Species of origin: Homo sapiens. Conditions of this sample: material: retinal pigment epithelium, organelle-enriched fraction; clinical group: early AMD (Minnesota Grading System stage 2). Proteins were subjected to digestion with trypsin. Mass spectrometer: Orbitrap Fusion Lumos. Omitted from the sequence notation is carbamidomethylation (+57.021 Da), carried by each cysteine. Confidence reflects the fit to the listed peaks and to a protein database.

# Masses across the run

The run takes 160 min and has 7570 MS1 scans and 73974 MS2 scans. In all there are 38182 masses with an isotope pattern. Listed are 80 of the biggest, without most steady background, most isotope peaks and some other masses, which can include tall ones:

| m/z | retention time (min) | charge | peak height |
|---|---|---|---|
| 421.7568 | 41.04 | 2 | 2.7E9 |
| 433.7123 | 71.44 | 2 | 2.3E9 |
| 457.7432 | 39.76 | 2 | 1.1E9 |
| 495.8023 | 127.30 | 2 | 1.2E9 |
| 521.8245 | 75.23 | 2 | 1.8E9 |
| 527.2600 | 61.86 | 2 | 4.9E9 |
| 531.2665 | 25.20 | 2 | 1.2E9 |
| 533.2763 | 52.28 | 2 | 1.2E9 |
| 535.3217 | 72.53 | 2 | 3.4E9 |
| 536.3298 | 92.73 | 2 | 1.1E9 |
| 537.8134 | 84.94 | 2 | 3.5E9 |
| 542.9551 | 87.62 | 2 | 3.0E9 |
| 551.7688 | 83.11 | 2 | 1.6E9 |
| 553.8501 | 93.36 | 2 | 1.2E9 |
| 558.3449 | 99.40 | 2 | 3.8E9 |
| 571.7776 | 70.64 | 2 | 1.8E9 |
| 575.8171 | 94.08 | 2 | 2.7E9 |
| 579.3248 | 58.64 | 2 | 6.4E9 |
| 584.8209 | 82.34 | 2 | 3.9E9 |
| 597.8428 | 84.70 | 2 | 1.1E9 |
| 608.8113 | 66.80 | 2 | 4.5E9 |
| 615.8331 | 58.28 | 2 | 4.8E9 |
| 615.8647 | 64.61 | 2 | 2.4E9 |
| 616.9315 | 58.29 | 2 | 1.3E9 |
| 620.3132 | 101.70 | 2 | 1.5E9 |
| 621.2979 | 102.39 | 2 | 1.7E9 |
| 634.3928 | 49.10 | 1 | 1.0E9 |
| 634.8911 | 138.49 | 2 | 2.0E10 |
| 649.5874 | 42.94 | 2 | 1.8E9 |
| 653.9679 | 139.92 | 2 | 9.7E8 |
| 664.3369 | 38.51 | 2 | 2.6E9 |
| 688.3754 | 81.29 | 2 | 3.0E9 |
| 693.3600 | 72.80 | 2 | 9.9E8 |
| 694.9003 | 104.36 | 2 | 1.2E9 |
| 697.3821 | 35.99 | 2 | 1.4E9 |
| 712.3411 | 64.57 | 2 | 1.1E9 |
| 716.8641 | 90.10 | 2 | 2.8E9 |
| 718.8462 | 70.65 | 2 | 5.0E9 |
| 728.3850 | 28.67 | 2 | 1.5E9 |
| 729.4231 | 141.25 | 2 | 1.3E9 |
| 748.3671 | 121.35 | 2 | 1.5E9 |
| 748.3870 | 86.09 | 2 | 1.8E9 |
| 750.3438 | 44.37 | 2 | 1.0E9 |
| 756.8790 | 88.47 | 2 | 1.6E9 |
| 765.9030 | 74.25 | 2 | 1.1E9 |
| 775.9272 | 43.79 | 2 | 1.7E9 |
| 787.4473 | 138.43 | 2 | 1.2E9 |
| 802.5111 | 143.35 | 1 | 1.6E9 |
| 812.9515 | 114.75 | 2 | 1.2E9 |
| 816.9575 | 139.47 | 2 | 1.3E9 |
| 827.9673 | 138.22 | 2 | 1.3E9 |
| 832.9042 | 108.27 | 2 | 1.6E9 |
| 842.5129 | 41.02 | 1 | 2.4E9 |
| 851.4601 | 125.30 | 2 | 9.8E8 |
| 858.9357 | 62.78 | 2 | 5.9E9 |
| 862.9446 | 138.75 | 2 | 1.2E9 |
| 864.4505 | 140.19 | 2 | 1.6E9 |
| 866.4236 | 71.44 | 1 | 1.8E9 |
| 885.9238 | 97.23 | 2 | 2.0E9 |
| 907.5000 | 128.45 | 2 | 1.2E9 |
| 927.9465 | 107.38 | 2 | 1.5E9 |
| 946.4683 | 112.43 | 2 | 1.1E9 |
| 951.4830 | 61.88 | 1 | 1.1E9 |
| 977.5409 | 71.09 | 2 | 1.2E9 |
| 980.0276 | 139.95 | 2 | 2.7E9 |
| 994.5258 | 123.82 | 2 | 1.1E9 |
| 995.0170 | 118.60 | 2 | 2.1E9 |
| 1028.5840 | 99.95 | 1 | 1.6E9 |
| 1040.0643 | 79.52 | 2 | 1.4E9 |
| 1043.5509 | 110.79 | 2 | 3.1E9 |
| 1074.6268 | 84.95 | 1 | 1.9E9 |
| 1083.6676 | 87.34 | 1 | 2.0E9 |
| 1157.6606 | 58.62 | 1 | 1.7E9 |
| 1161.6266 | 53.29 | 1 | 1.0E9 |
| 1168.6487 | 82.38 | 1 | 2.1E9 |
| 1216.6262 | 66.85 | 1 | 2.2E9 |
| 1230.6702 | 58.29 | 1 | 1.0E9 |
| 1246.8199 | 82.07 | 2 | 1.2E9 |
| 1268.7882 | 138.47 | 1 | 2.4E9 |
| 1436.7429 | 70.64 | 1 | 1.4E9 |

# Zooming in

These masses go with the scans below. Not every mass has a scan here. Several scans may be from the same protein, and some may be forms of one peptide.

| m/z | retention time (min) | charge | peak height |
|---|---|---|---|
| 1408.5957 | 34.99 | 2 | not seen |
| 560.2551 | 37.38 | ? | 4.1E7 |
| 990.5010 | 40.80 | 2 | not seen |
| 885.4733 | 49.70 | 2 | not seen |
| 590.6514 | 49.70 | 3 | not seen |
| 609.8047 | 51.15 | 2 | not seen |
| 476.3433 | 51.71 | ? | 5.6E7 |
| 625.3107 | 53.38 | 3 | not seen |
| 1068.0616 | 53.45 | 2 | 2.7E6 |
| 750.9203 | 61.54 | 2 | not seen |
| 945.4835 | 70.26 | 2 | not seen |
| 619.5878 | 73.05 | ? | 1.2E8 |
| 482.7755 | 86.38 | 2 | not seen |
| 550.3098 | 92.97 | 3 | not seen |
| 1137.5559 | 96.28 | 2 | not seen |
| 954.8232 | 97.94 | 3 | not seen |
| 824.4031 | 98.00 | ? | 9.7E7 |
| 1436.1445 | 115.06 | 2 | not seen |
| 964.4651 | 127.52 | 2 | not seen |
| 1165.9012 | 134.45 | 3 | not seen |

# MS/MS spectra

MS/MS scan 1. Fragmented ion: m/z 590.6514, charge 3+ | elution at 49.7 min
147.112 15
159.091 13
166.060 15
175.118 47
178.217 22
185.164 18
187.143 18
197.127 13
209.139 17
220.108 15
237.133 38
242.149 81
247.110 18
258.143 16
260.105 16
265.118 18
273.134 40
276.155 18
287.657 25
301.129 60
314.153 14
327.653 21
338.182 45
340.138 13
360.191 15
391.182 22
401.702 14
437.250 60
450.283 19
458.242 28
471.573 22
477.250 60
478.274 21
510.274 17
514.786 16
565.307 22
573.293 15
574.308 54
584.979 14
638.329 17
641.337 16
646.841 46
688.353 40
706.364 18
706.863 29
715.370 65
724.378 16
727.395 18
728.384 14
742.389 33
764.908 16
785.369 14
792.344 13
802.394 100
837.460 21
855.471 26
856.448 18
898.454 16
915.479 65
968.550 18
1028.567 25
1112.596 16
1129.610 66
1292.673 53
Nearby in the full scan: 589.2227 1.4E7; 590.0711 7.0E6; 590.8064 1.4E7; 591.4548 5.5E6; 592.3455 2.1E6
Peptide call: GAIVHYTILNNHVYR
Chance of being right: 0.99
Lower-ranked matches: none found
Protein: Protein O-glucosyltransferase 3 (POGLUT3, Q7Z4H8)
What each peak is:
147.112 15 unknown
159.091 13 unknown
166.060 15 unknown
175.118 47 y1
178.217 22 unknown
185.164 18 unknown
187.143 18 unknown
197.127 13 unknown
209.139 17 internal VH-CO
220.108 15 unknown
237.133 38 internal VH
242.149 81 b3
247.110 18 internal YT-H2O
258.143 16 unknown
260.105 16 unknown
265.118 18 internal YT
273.134 40 internal HY-CO
276.155 18 unknown
287.657 25 y4++
301.129 60 internal HY
314.153 14 unknown
327.653 21 unknown
338.182 45 y2
340.138 13 unknown
360.191 15 unknown
391.182 22 unknown
401.702 14 y6++
437.250 60 y3
450.283 19 a5
458.242 28 y7++
471.573 22 unknown
477.250 60 unknown
478.274 21 b5
510.274 17 y12+++
514.786 16 y8++
565.307 22 y9++
573.293 15 unknown
574.308 54 y4
584.979 14 prec-NH3+++
638.329 17 y10-NH3++
641.337 16 b6
646.841 46 y10++
688.353 40 y5
706.364 18 y11-H2O++
706.863 29 y11-NH3++
715.370 65 y11++
724.378 16 b7-H2O
727.395 18 unknown
728.384 14 unknown
742.389 33 b7
764.908 16 y12++
785.369 14 y6-NH3
792.344 13 unknown
802.394 100 y6
837.460 21 b8-H2O
855.471 26 b8
856.448 18 unknown
898.454 16 y7-NH3
915.479 65 y7
968.550 18 b9
1028.567 25 y8
1112.596 16 y9-NH3
1129.610 66 y9
1292.673 53 y10

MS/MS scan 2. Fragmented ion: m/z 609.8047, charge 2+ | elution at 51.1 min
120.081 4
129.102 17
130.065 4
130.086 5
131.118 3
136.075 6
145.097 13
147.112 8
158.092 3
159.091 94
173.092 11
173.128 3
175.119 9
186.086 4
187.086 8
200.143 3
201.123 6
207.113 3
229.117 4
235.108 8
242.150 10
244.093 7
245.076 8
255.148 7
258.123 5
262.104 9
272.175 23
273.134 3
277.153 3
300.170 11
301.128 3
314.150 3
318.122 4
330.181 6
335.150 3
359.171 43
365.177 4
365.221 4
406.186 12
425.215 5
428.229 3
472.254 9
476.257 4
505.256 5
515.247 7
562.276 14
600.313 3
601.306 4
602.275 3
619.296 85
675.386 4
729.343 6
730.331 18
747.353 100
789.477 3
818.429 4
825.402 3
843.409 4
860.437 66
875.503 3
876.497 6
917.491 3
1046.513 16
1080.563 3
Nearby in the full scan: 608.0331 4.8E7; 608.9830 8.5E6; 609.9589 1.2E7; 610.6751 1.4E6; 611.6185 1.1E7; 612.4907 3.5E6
Peptide call: TAWLQGGVACR
Chance of being right: 0.99
Lower-ranked matches: none found
Protein: Rod outer segment membrane protein 1 (ROM1, Q03395)
What each peak is:
120.081 4 unknown
129.102 17 unknown
130.065 4 unknown
130.086 5 unknown
131.118 3 unknown
136.075 6 unknown
145.097 13 a2
147.112 8 unknown
158.092 3 y1-NH3
159.091 94 immonium W
173.092 11 b2
173.128 3 unknown
175.119 9 y1
186.086 4 internal QG
187.086 8 unknown
200.143 3 unknown
201.123 6 unknown
207.113 3 unknown
229.117 4 unknown
235.108 8 unknown
242.150 10 internal LQ
244.093 7 unknown
245.076 8 unknown
255.148 7 unknown
258.123 5 internal AW
262.104 9 unknown
272.175 23 internal WL-CO
273.134 3 unknown
277.153 3 unknown
300.170 11 internal WL
301.128 3 unknown
314.150 3 unknown
318.122 4 y2-NH3
330.181 6 unknown
335.150 3 y2
359.171 43 b3
365.177 4 unknown
365.221 4 unknown
406.186 12 y3
425.215 5 unknown
428.229 3 internal WLQ
472.254 9 b4
476.257 4 unknown
505.256 5 y4
515.247 7 y9-NH3++
562.276 14 y5
600.313 3 b5
601.306 4 unknown
602.275 3 y6-NH3
619.296 85 y6
675.386 4 unknown
729.343 6 unknown
730.331 18 y7-NH3
747.353 100 y7
789.477 3 unknown
818.429 4 unknown
825.402 3 unknown
843.409 4 y8-NH3
860.437 66 y8
875.503 3 unknown
876.497 6 unknown
917.491 3 unknown
1046.513 16 y9
1080.563 3 unknown

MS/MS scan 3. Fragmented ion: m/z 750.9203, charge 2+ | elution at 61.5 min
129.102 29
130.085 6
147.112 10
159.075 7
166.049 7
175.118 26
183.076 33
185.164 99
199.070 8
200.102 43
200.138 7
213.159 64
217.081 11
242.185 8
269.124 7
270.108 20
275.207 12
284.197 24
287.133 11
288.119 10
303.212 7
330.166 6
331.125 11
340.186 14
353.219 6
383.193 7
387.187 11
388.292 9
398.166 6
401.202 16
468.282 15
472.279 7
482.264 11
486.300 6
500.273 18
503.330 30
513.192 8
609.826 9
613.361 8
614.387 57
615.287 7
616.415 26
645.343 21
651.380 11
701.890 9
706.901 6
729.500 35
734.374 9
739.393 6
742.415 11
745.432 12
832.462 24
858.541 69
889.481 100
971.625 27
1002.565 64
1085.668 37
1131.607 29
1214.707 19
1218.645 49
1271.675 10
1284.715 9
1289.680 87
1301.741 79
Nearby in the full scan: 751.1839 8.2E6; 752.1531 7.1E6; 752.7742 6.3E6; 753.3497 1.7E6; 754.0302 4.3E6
Peptide call: AQSENLELLSLKR
Chance of being right: 0.99
Lower-ranked matches: none found
Protein: Hyccin (HYCC1, Q9BYI3)
What each peak is:
129.102 29 unknown
130.085 6 unknown
147.112 10 unknown
159.075 7 unknown
166.049 7 unknown
175.118 26 y1
183.076 33 b2-NH3
185.164 99 unknown
199.070 8 unknown
200.102 43 b2
200.138 7 unknown
213.159 64 unknown
217.081 11 unknown
242.185 8 unknown
269.124 7 b3-H2O
270.108 20 b3-NH3
275.207 12 unknown
284.197 24 unknown
287.133 11 b3
288.119 10 unknown
303.212 7 y2
330.166 6 unknown
331.125 11 internal SEN
340.186 14 unknown
353.219 6 unknown
383.193 7 unknown
387.187 11 unknown
388.292 9 unknown
398.166 6 b4-H2O
401.202 16 unknown
468.282 15 unknown
472.279 7 unknown
482.264 11 unknown
486.300 6 y4-NH3
500.273 18 unknown
503.330 30 y4
513.192 8 b5-NH3
609.826 9 unknown
613.361 8 unknown
614.387 57 unknown
615.287 7 unknown
616.415 26 y5
645.343 21 unknown
651.380 11 y11++
701.890 9 unknown
706.901 6 unknown
729.500 35 y6
734.374 9 unknown
739.393 6 unknown
742.415 11 prec-NH3++
745.432 12 unknown
832.462 24 unknown
858.541 69 y7
889.481 100 unknown
971.625 27 y8
1002.565 64 unknown
1085.668 37 y9
1131.607 29 unknown
1214.707 19 y10
1218.645 49 unknown
1271.675 10 unknown
1284.715 9 y11-NH3
1289.680 87 unknown
1301.741 79 y11
Another precursor seems to contribute: VIASELGSMPELKK, 2+, precursor 751.42. Ions: y1 147.11, b2 213.16, y2 275.21, b3 284.20, y3 388.29, b5 500.27, y5 614.39, y6 745.43, y7 832.46, y8 889.48, y9 1002.57, y10 1131.61, y11 1218.65, y12 1289.68

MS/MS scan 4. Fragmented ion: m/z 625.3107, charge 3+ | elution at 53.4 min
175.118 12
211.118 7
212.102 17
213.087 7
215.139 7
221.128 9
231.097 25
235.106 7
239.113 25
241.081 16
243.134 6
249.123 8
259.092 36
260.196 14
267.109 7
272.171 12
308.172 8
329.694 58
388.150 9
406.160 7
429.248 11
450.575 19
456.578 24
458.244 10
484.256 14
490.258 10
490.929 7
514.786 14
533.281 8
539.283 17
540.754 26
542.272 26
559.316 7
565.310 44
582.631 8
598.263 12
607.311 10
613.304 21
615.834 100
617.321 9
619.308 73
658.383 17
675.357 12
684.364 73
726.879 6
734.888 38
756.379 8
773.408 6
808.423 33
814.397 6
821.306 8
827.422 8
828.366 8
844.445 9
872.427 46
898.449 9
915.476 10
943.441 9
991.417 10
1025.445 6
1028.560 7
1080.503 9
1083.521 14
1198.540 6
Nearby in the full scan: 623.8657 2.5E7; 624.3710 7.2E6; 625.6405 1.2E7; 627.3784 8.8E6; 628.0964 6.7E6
Peptide call: EEFTHTTLAADVMRPR
Chance of being right: 0.99
Lower-ranked matches: none found
Protein: H(+)/Cl(-) exchange transporter 3 (CLCN3, P51790)
What each peak is:
175.118 12 y1
211.118 7 internal TH-CO
212.102 17 unknown
213.087 7 unknown
215.139 7 internal TL
221.128 9 internal FT-CO
231.097 25 a2
235.106 7 unknown
239.113 25 internal TH
241.081 16 b2-H2O
243.134 6 unknown
249.123 8 internal FT
259.092 36 b2
260.196 14 unknown
267.109 7 unknown
272.171 12 y2
308.172 8 unknown
329.694 58 y5++
388.150 9 b3-H2O
406.160 7 b3
429.248 11 unknown
450.575 19 unknown
456.578 24 unknown
458.244 10 y8++
484.256 14 unknown
490.258 10 y13+++
490.929 7 unknown
514.786 14 y9++
533.281 8 unknown
539.283 17 y14+++
540.754 26 unknown
542.272 26 unknown
559.316 7 y4
565.310 44 y10++
582.631 8 unknown
598.263 12 unknown
607.311 10 unknown
613.304 21 unknown
615.834 100 y11++
617.321 9 unknown
619.308 73 prec-H2O+++
658.383 17 y5
675.357 12 y12-H2O++
684.364 73 y12++
726.879 6 unknown
734.888 38 y13++
756.379 8 y6-NH3
773.408 6 y6
808.423 33 y14++
814.397 6 unknown
821.306 8 unknown
827.422 8 y7-NH3
828.366 8 unknown
844.445 9 y7
872.427 46 unknown
898.449 9 y8-NH3
915.476 10 y8
943.441 9 unknown
991.417 10 unknown
1025.445 6 unknown
1028.560 7 y9
1080.503 9 unknown
1083.521 14 unknown
1198.540 6 b11-H2O
Another precursor seems to contribute: GIHEYDFEIK, 2+, precursor 625.80. Ions: y2 260.20, b3 308.17, y6 814.40, y7 943.44, b8 991.42, y8 1080.50

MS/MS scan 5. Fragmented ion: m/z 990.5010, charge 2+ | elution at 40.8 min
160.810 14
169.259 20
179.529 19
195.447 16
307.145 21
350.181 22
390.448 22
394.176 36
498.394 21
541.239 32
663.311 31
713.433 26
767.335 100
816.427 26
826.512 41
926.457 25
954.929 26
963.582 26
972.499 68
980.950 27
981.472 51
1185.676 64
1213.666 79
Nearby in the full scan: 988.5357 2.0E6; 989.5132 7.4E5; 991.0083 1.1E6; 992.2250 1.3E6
Peptide call: RKVESIIHSYPEFSCK
Chance of being right: 0.90
Lower-ranked matches: none found
Protein: Peroxisomal acyl-coenzyme A oxidase 2 (ACOX2, Q99424)
What each peak is:
160.810 14 unknown
169.259 20 unknown
179.529 19 unknown
195.447 16 unknown
307.145 21 y2
350.181 22 unknown
390.448 22 unknown
394.176 36 y3
498.394 21 unknown
541.239 32 y4
663.311 31 unknown
713.433 26 b6
767.335 100 y6
816.427 26 unknown
826.512 41 b7
926.457 25 unknown
954.929 26 unknown
963.582 26 b8
972.499 68 unknown
980.950 27 unknown
981.472 51 unknown
1185.676 64 a10
1213.666 79 b10

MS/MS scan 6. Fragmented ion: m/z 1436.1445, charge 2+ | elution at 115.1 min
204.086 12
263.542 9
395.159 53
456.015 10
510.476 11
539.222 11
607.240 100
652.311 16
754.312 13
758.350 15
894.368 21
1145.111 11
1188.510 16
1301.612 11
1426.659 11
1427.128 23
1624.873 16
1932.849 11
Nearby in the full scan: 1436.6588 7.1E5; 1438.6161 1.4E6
Peptide call: HGNTELTGQEELMEISEVDEGFYSR picked at isotope +1
Chance of being right: 0.90
Lower-ranked matches: none found
Protein: Hyccin (HYCC1, Q9BYI3)
What each peak is:
204.086 12 unknown
263.542 9 unknown
395.159 53 unknown
456.015 10 unknown
510.476 11 unknown
539.222 11 b5
607.240 100 unknown
652.311 16 b6
754.312 13 unknown
758.350 15 y6
894.368 21 unknown
1145.111 11 unknown
1188.510 16 y10
1301.612 11 y11
1426.659 11 prec-H2O++
1427.128 23 prec-NH3++
1624.873 16 unknown
1932.849 11 y16

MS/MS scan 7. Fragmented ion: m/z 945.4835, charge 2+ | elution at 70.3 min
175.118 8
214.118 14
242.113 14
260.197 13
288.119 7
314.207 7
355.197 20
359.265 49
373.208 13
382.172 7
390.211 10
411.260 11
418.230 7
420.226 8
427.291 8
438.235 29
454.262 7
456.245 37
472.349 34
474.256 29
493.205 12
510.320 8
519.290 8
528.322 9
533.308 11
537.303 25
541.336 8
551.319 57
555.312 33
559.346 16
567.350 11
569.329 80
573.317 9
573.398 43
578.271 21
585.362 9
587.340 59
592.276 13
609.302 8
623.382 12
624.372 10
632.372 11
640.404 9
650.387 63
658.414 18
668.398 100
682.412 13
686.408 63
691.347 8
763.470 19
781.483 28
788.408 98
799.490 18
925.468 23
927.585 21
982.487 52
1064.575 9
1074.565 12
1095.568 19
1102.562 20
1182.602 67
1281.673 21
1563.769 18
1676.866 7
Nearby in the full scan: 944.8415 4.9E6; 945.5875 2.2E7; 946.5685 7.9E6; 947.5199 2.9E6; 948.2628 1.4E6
Peptide call: VNIN(-nh3)GGAVSLGHPIGMSGAR
Chance of being right: 0.70
Lower-ranked matches: another sequence or form, 0.30
Protein: Acetyl-CoA acetyltransferase, mitochondrial (ACAT1, P24752), if the peptide is right
What each peak is:
175.118 8 y1
214.118 14 b2
242.113 14 unknown
260.197 13 unknown
288.119 7 unknown
314.207 7 unknown
355.197 20 unknown
359.265 49 unknown
373.208 13 unknown
382.172 7 internal NIN(-nh3)G
390.211 10 y4
411.260 11 unknown
418.230 7 unknown
420.226 8 unknown
427.291 8 unknown
438.235 29 unknown
454.262 7 unknown
456.245 37 unknown
472.349 34 unknown
474.256 29 unknown
493.205 12 unknown
510.320 8 unknown
519.290 8 unknown
528.322 9 unknown
533.308 11 unknown
537.303 25 unknown
541.336 8 unknown
551.319 57 unknown
555.312 33 unknown
559.346 16 unknown
567.350 11 unknown
569.329 80 unknown
573.317 9 unknown
573.398 43 unknown
578.271 21 y6
585.362 9 unknown
587.340 59 unknown
592.276 13 b7-NH3
609.302 8 b7
623.382 12 unknown
624.372 10 unknown
632.372 11 unknown
640.404 9 unknown
650.387 63 unknown
658.414 18 unknown
668.398 100 unknown
682.412 13 unknown
686.408 63 unknown
691.347 8 unknown
763.470 19 unknown
781.483 28 unknown
788.408 98 y8
799.490 18 unknown
925.468 23 y9
927.585 21 unknown
982.487 52 y10
1064.575 9 unknown
1074.565 12 a12
1095.568 19 y11
1102.562 20 b12
1182.602 67 y12
1281.673 21 y13
1563.769 18 y17
1676.866 7 y18

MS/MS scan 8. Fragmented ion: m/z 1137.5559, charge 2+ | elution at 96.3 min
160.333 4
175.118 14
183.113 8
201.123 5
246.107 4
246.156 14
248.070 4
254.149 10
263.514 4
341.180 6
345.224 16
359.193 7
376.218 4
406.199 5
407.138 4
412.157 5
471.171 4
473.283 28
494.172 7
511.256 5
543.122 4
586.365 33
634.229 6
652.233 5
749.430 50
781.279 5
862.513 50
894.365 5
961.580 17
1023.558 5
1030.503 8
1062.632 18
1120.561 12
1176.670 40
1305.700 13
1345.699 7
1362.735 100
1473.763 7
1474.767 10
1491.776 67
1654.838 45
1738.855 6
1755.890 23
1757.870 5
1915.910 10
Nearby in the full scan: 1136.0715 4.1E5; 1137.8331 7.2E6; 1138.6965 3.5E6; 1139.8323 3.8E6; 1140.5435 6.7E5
Peptide call: LSASCTYEGENTVLYLQVAR
Chance of being right: 0.99
Lower-ranked matches: none found
Protein: Peroxisomal acyl-coenzyme A oxidase 2 (ACOX2, Q99424)
What each peak is:
160.333 4 unknown
175.118 14 y1
183.113 8 b2-H2O
201.123 5 b2
246.107 4 internal SAS
246.156 14 y2
248.070 4 internal SC
254.149 10 b3-H2O
263.514 4 unknown
341.180 6 b4-H2O
345.224 16 y3
359.193 7 b4
376.218 4 unknown
406.199 5 unknown
407.138 4 unknown
412.157 5 unknown
471.171 4 unknown
473.283 28 y4
494.172 7 unknown
511.256 5 unknown
543.122 4 unknown
586.365 33 y5
634.229 6 unknown
652.233 5 unknown
749.430 50 y6
781.279 5 unknown
862.513 50 y7
894.365 5 b8-H2O
961.580 17 y8
1023.558 5 unknown
1030.503 8 unknown
1062.632 18 y9
1120.561 12 unknown
1176.670 40 y10
1305.700 13 unknown
1345.699 7 y12-NH3
1362.735 100 y12
1473.763 7 y13-H2O
1474.767 10 y13-H2O isotope
1491.776 67 y13
1654.838 45 y14
1738.855 6 y15-NH3
1755.890 23 y15
1757.870 5 unknown
1915.910 10 y16

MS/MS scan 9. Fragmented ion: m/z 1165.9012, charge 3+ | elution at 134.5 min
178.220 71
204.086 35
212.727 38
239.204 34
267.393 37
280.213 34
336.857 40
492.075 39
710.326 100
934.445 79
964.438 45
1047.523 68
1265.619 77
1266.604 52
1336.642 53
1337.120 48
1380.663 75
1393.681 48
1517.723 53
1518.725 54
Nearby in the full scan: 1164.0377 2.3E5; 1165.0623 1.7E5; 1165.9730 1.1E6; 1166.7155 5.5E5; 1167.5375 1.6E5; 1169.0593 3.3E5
Peptide call: LCDLHAIHGILTNSGDFLHDAFLSGAQVDMAR picked at isotope +1
Chance of being right: 0.60
Lower-ranked matches: another sequence or form, 0.40
Protein: Peroxisomal acyl-coenzyme A oxidase 2 (ACOX2, Q99424), if the peptide is right
What each peak is:
178.220 71 unknown
204.086 35 unknown
212.727 38 unknown
239.204 34 unknown
267.393 37 unknown
280.213 34 unknown
336.857 40 unknown
492.075 39 unknown
710.326 100 b6
934.445 79 y9
964.438 45 unknown
1047.523 68 y10
1265.619 77 y12
1266.604 52 unknown
1336.642 53 y25++
1337.120 48 unknown
1380.663 75 y13
1393.681 48 unknown
1517.723 53 y14
1518.725 54 y14 isotope

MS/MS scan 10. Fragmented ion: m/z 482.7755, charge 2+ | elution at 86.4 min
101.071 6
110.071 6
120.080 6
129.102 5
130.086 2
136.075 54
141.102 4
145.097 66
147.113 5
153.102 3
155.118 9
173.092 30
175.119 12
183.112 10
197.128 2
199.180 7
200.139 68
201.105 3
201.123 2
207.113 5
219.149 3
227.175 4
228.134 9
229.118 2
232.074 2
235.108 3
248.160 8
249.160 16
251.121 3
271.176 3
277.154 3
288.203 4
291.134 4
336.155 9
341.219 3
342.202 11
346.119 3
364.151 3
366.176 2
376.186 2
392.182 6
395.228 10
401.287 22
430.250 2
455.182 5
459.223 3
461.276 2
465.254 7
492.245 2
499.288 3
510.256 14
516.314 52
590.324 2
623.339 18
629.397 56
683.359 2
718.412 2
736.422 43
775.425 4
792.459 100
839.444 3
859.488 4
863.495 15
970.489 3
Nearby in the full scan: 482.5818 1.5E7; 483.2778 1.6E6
Peptide call: TAYLDLLR
Chance of being right: 0.99
Lower-ranked matches: none found
Protein: Peroxisomal acyl-coenzyme A oxidase 2 (ACOX2, Q99424)
What each peak is:
101.071 6 unknown
110.071 6 unknown
120.080 6 unknown
129.102 5 unknown
130.086 2 unknown
136.075 54 immonium Y
141.102 4 unknown
145.097 66 a2
147.113 5 unknown
153.102 3 unknown
155.118 9 unknown
173.092 30 b2
175.119 12 y1
183.112 10 unknown
197.128 2 unknown
199.180 7 internal LL-CO
200.139 68 unknown
201.105 3 unknown
201.123 2 internal LD-CO
207.113 5 internal AY-CO
219.149 3 unknown
227.175 4 internal LL
228.134 9 unknown
229.118 2 internal LD
232.074 2 unknown
235.108 3 internal AY
248.160 8 unknown
249.160 16 internal YL-CO
251.121 3 unknown
271.176 3 y2-NH3
277.154 3 internal YL
288.203 4 y2
291.134 4 unknown
336.155 9 b3
341.219 3 unknown
342.202 11 internal LDL
346.119 3 unknown
364.151 3 unknown
366.176 2 unknown
376.186 2 unknown
392.182 6 internal YLD
395.228 10 unknown
401.287 22 y3
430.250 2 unknown
455.182 5 unknown
459.223 3 unknown
461.276 2 unknown
465.254 7 unknown
492.245 2 unknown
499.288 3 y4-NH3
510.256 14 unknown
516.314 52 y4
590.324 2 unknown
623.339 18 unknown
629.397 56 y5
683.359 2 unknown
718.412 2 unknown
736.422 43 unknown
775.425 4 unknown
792.459 100 y6
839.444 3 unknown
859.488 4 unknown
863.495 15 y7
970.489 3 unknown
Another precursor seems to contribute: NILIDFTK, 2+, precursor 482.28. Ions: y1 147.11, b2 228.13, y2 248.16, b3 341.22, y3 395.23, y4 510.26, y5 623.34, y6 736.42

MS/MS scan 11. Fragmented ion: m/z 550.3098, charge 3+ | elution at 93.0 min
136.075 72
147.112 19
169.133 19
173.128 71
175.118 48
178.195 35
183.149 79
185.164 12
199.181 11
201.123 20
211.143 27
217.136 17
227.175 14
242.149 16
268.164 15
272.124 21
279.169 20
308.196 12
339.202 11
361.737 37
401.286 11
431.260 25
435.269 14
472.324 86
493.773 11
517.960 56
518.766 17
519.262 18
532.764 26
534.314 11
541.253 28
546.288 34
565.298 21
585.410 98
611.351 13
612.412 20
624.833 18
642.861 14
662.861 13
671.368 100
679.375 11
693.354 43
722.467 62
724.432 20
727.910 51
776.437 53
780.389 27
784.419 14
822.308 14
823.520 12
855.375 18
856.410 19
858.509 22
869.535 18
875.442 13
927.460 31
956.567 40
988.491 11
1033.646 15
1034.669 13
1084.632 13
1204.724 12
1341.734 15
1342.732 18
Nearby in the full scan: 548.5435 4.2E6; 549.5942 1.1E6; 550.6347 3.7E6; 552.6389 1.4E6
Peptide call: PPIGAEQSFHLALLR
Chance of being right: 0.99
Lower-ranked matches: none found
Protein: Solute carrier family 2, facilitated glucose transporter member 8 (SLC2A8, Q9NY64)
What each peak is:
136.075 72 unknown
147.112 19 unknown
169.133 19 unknown
173.128 71 unknown
175.118 48 y1
178.195 35 unknown
183.149 79 internal PI-CO
185.164 12 unknown
199.181 11 internal LL-CO
201.123 20 unknown
211.143 27 internal PI
217.136 17 unknown
227.175 14 internal LL
242.149 16 internal IGA
268.164 15 internal PIG
272.124 21 unknown
279.169 20 unknown
308.196 12 b3
339.202 11 internal PIGA
361.737 37 y6++
401.286 11 y3
431.260 25 unknown
435.269 14 y7++
472.324 86 y4
493.773 11 unknown
517.960 56 y14+++
518.766 17 unknown
519.262 18 unknown
532.764 26 b10++
534.314 11 unknown
541.253 28 unknown
546.288 34 unknown
565.298 21 b6
585.410 98 y5
611.351 13 unknown
612.412 20 unknown
624.833 18 unknown
642.861 14 y11++
662.861 13 y12-NH3++
671.368 100 y12++
679.375 11 unknown
693.354 43 b7
722.467 62 y6
724.432 20 unknown
727.910 51 y13++
776.437 53 y14++
780.389 27 b8
784.419 14 unknown
822.308 14 unknown
823.520 12 unknown
855.375 18 unknown
856.410 19 unknown
858.509 22 unknown
869.535 18 y7
875.442 13 unknown
927.460 31 b9
956.567 40 y8
988.491 11 unknown
1033.646 15 unknown
1034.669 13 unknown
1084.632 13 y9
1204.724 12 unknown
1341.734 15 y12
1342.732 18 y12 isotope

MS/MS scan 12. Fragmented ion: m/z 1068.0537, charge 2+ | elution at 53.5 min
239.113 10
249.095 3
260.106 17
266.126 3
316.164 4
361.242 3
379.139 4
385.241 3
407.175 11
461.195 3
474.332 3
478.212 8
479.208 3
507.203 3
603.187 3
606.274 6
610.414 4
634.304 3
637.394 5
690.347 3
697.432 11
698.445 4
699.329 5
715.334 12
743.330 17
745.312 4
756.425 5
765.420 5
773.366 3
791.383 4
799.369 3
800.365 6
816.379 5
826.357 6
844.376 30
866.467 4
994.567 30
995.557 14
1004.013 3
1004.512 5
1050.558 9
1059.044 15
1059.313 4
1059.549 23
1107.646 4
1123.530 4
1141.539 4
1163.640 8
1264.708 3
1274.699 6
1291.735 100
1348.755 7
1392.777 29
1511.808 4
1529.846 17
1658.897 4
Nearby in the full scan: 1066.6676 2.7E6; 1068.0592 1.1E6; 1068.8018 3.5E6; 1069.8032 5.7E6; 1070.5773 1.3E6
Peptide call: VCFAQHTPSLPAESPRPLK
Chance of being right: 0.99
Lower-ranked matches: none found
Protein: H(+)/Cl(-) exchange transporter 3 (CLCN3, P51790)
What each peak is:
239.113 10 internal HT
249.095 3 unknown
260.106 17 b2
266.126 3 internal QH
316.164 4 unknown
361.242 3 unknown
379.139 4 unknown
385.241 3 unknown
407.175 11 b3
461.195 3 unknown
474.332 3 unknown
478.212 8 b4
479.208 3 unknown
507.203 3 internal CFAQ
603.187 3 unknown
606.274 6 b5
610.414 4 y5
634.304 3 unknown
637.394 5 unknown
690.347 3 unknown
697.432 11 y6
698.445 4 unknown
699.329 5 unknown
715.334 12 a6
743.330 17 b6
745.312 4 unknown
756.425 5 y14-H2O++
765.420 5 y14++
773.366 3 unknown
791.383 4 unknown
799.369 3 unknown
800.365 6 unknown
816.379 5 a7
826.357 6 b7-H2O
844.376 30 b7
866.467 4 unknown
994.567 30 y9
995.557 14 unknown
1004.013 3 unknown
1004.512 5 unknown
1050.558 9 unknown
1059.044 15 prec-H2O++
1059.313 4 unknown
1059.549 23 prec-NH3++
1107.646 4 y10
1123.530 4 b10-H2O
1141.539 4 b10
1163.640 8 unknown
1264.708 3 unknown
1274.699 6 y12-NH3
1291.735 100 y12
1348.755 7 unknown
1392.777 29 y13
1511.808 4 y14-H2O
1529.846 17 y14
1658.897 4 unknown

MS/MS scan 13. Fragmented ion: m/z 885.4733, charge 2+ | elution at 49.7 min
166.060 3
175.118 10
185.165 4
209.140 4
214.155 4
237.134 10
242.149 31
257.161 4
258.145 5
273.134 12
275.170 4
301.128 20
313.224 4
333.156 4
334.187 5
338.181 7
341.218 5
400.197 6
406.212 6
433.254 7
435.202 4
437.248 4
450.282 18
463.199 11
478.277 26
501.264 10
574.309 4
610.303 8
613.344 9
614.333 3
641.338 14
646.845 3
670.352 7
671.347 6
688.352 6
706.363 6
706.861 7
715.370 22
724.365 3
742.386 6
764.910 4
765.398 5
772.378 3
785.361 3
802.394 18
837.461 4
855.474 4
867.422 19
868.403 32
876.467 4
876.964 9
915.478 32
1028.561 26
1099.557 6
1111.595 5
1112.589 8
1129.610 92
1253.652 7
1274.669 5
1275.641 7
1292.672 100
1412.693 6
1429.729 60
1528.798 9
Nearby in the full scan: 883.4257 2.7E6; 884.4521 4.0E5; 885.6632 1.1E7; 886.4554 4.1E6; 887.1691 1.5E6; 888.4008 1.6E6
The same neutral mass as scan 1, at another charge and at about the same time. Shared peaks include that scan's y6, y7, y8, y9, y10, y10++, y11++ and y12++.
Peptide call: GAIVHYTILNNHVYR
Chance of being right: 0.99
Lower-ranked matches: none found
Protein: Protein O-glucosyltransferase 3 (POGLUT3, Q7Z4H8)
What each peak is:
166.060 3 unknown
175.118 10 y1
185.165 4 unknown
209.140 4 internal VH-CO
214.155 4 a3
237.134 10 internal VH
242.149 31 b3
257.161 4 unknown
258.145 5 unknown
273.134 12 internal HY-CO
275.170 4 unknown
301.128 20 internal HY
313.224 4 a4
333.156 4 unknown
334.187 5 unknown
338.181 7 y2
341.218 5 b4
400.197 6 internal VHY
406.212 6 unknown
433.254 7 unknown
435.202 4 unknown
437.248 4 y3
450.282 18 a5
463.199 11 unknown
478.277 26 b5
501.264 10 unknown
574.309 4 y4
610.303 8 unknown
613.344 9 a6
614.333 3 unknown
641.338 14 b6
646.845 3 y10++
670.352 7 unknown
671.347 6 unknown
688.352 6 y5
706.363 6 y11-H2O++
706.861 7 y11-NH3++
715.370 22 y11++
724.365 3 unknown
742.386 6 b7
764.910 4 y12++
765.398 5 unknown
772.378 3 unknown
785.361 3 y6-NH3
802.394 18 y6
837.461 4 b8-H2O
855.474 4 b8
867.422 19 unknown
868.403 32 unknown
876.467 4 prec-H2O++
876.964 9 prec-NH3++
915.478 32 y7
1028.561 26 y8
1099.557 6 unknown
1111.595 5 y9-H2O
1112.589 8 y9-NH3
1129.610 92 y9
1253.652 7 unknown
1274.669 5 y10-H2O
1275.641 7 y10-NH3
1292.672 100 y10
1412.693 6 y11-NH3
1429.729 60 y11
1528.798 9 y12

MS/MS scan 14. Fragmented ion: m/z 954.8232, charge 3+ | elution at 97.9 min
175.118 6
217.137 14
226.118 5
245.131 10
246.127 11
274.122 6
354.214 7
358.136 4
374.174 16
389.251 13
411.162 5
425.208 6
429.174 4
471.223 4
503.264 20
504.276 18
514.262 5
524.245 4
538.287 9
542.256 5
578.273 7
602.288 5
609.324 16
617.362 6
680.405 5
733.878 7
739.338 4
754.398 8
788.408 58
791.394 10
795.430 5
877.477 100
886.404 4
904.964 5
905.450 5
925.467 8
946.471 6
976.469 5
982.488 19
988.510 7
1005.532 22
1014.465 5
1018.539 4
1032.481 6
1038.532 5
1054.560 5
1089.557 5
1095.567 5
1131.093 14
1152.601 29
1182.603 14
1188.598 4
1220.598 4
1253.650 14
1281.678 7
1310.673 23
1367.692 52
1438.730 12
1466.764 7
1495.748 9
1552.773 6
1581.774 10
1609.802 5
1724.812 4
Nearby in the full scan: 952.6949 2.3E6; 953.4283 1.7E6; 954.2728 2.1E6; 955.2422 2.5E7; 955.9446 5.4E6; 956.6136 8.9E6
Peptide call: MLEIDPQKVNIN(deam)GGAVSLGHPIGMSGAR
Chance of being right: 0.98
Lower-ranked matches: none found
Protein: Acetyl-CoA acetyltransferase, mitochondrial (ACAT1, P24752)
What each peak is:
175.118 6 y1
217.137 14 a2
226.118 5 unknown
245.131 10 b2
246.127 11 unknown
274.122 6 unknown
354.214 7 internal PQK
358.136 4 unknown
374.174 16 b3
389.251 13 unknown
411.162 5 unknown
425.208 6 unknown
429.174 4 unknown
471.223 4 unknown
503.264 20 unknown
504.276 18 unknown
514.262 5 unknown
524.245 4 unknown
538.287 9 unknown
542.256 5 unknown
578.273 7 y6
602.288 5 b5
609.324 16 unknown
617.362 6 unknown
680.405 5 internal PQKVNI
733.878 7 y16++
739.338 4 unknown
754.398 8 unknown
788.408 58 y8
791.394 10 b15++
795.430 5 unknown
877.477 100 unknown
886.404 4 unknown
904.964 5 y19++
905.450 5 unknown
925.467 8 y9
946.471 6 unknown
976.469 5 unknown
982.488 19 y10
988.510 7 unknown
1005.532 22 unknown
1014.465 5 unknown
1018.539 4 y21++
1032.481 6 unknown
1038.532 5 unknown
1054.560 5 b9
1089.557 5 unknown
1095.567 5 y11
1131.093 14 y23++
1152.601 29 unknown
1182.603 14 y12
1188.598 4 y24++
1220.598 4 unknown
1253.650 14 unknown
1281.678 7 b11
1310.673 23 unknown
1367.692 52 unknown
1438.730 12 unknown
1466.764 7 y16
1495.748 9 unknown
1552.773 6 unknown
1581.774 10 b15
1609.802 5 unknown
1724.812 4 unknown

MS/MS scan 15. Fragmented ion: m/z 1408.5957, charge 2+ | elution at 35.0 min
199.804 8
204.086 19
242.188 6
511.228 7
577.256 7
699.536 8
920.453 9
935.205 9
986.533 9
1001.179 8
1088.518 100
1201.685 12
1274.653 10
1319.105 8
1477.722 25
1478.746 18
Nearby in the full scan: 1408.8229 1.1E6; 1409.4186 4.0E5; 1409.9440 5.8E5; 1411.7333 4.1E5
Peptide call: CIPDDDEDSYEIFEPPESTVMATR
Chance of being right: 0.60
Lower-ranked matches: another sequence or form, 0.40
Protein: Coagulation factor V (F5, P12259), if the peptide is right
What each peak is:
199.804 8 unknown
204.086 19 unknown
242.188 6 unknown
511.228 7 unknown
577.256 7 unknown
699.536 8 unknown
920.453 9 unknown
935.205 9 unknown
986.533 9 unknown
1001.179 8 unknown
1088.518 100 unknown
1201.685 12 unknown
1274.653 10 unknown
1319.105 8 unknown
1477.722 25 y13
1478.746 18 unknown

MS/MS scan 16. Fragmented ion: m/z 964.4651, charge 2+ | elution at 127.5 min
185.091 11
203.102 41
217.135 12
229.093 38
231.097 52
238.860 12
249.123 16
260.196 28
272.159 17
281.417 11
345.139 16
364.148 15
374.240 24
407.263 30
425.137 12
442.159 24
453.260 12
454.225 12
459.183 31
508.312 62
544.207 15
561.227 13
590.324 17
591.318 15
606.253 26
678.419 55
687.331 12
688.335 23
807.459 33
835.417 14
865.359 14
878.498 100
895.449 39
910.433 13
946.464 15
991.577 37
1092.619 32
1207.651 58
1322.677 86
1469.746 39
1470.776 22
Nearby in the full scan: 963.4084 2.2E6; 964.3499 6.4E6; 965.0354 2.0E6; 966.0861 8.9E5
Peptide call: TENNFDDTIAEGITFIK
Chance of being right: 0.99
Lower-ranked matches: none found
Protein: Thioredoxin domain-containing protein 5 (TXNDC5, Q8NBS9)
What each peak is:
185.091 11 unknown
203.102 41 a2
217.135 12 unknown
229.093 38 internal NN
231.097 52 b2
238.860 12 unknown
249.123 16 internal TF
260.196 28 y2
272.159 17 internal GIT
281.417 11 unknown
345.139 16 b3
364.148 15 unknown
374.240 24 unknown
407.263 30 y3
425.137 12 unknown
442.159 24 b4-NH3
453.260 12 unknown
454.225 12 unknown
459.183 31 b4
508.312 62 y4
544.207 15 unknown
561.227 13 unknown
590.324 17 unknown
591.318 15 unknown
606.253 26 b5
678.419 55 y6
687.331 12 unknown
688.335 23 unknown
807.459 33 y7
835.417 14 unknown
865.359 14 unknown
878.498 100 y8
895.449 39 unknown
910.433 13 unknown
946.464 15 unknown
991.577 37 y9
1092.619 32 y10
1207.651 58 y11
1322.677 86 y12
1469.746 39 y13
1470.776 22 unknown

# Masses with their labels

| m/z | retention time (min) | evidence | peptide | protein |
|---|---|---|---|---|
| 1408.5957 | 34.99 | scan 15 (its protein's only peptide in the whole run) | CIPDDDEDSYEIFEPPESTVMATR (uncertain) | F5, if the peptide is right (rests on one peptide) |
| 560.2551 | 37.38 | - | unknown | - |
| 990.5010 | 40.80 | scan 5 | RKVESIIHSYPEFSCK | ACOX2 |
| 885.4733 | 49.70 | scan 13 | GAIVHYTILNNHVYR | POGLUT3 |
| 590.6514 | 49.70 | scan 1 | GAIVHYTILNNHVYR | POGLUT3 |
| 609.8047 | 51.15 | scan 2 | TAWLQGGVACR | ROM1 |
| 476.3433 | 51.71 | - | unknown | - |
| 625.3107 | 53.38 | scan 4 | EEFTHTTLAADVMRPR | CLCN3 |
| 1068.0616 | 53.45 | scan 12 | VCFAQHTPSLPAESPRPLK | CLCN3 |
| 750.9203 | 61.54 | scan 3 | AQSENLELLSLKR | HYCC1 |
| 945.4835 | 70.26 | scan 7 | VNIN(-nh3)GGAVSLGHPIGMSGAR (uncertain) | ACAT1, if the peptide is right |
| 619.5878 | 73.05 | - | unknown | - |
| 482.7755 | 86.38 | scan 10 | TAYLDLLR | ACOX2 |
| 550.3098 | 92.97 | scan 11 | PPIGAEQSFHLALLR | SLC2A8 |
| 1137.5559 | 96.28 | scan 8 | LSASCTYEGENTVLYLQVAR | ACOX2 |
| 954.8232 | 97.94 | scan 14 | MLEIDPQKVNIN(deam)GGAVSLGHPIGMSGAR | ACAT1 |
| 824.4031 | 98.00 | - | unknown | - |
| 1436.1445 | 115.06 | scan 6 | HGNTELTGQEELMEISEVDEGFYSR picked at isotope +1 | HYCC1 |
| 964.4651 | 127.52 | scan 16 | TENNFDDTIAEGITFIK | TXNDC5 |
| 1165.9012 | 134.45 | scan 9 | LCDLHAIHGILTNSGDFLHDAFLSGAQVDMAR picked at isotope +1 (uncertain) | ACOX2, if the peptide is right |

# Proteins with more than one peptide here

- Scans 3 and 6: 2 peptides of Hyccin (HYCC1, Q9BYI3). These scans cover residues 330-354 and 413-425 of its 521 residues.
- Scans 4 and 12: 2 peptides of H(+)/Cl(-) exchange transporter 3 (CLCN3, P51790). These scans cover residues 646-661 and 732-750 of its 818 residues.
- Scans 5, 8 and 10: 3 peptides of Peroxisomal acyl-coenzyme A oxidase 2 (ACOX2, Q99424). These scans cover residues 51-66, 430-449 and 607-614 of its 681 residues. Scan 9 may belong here too.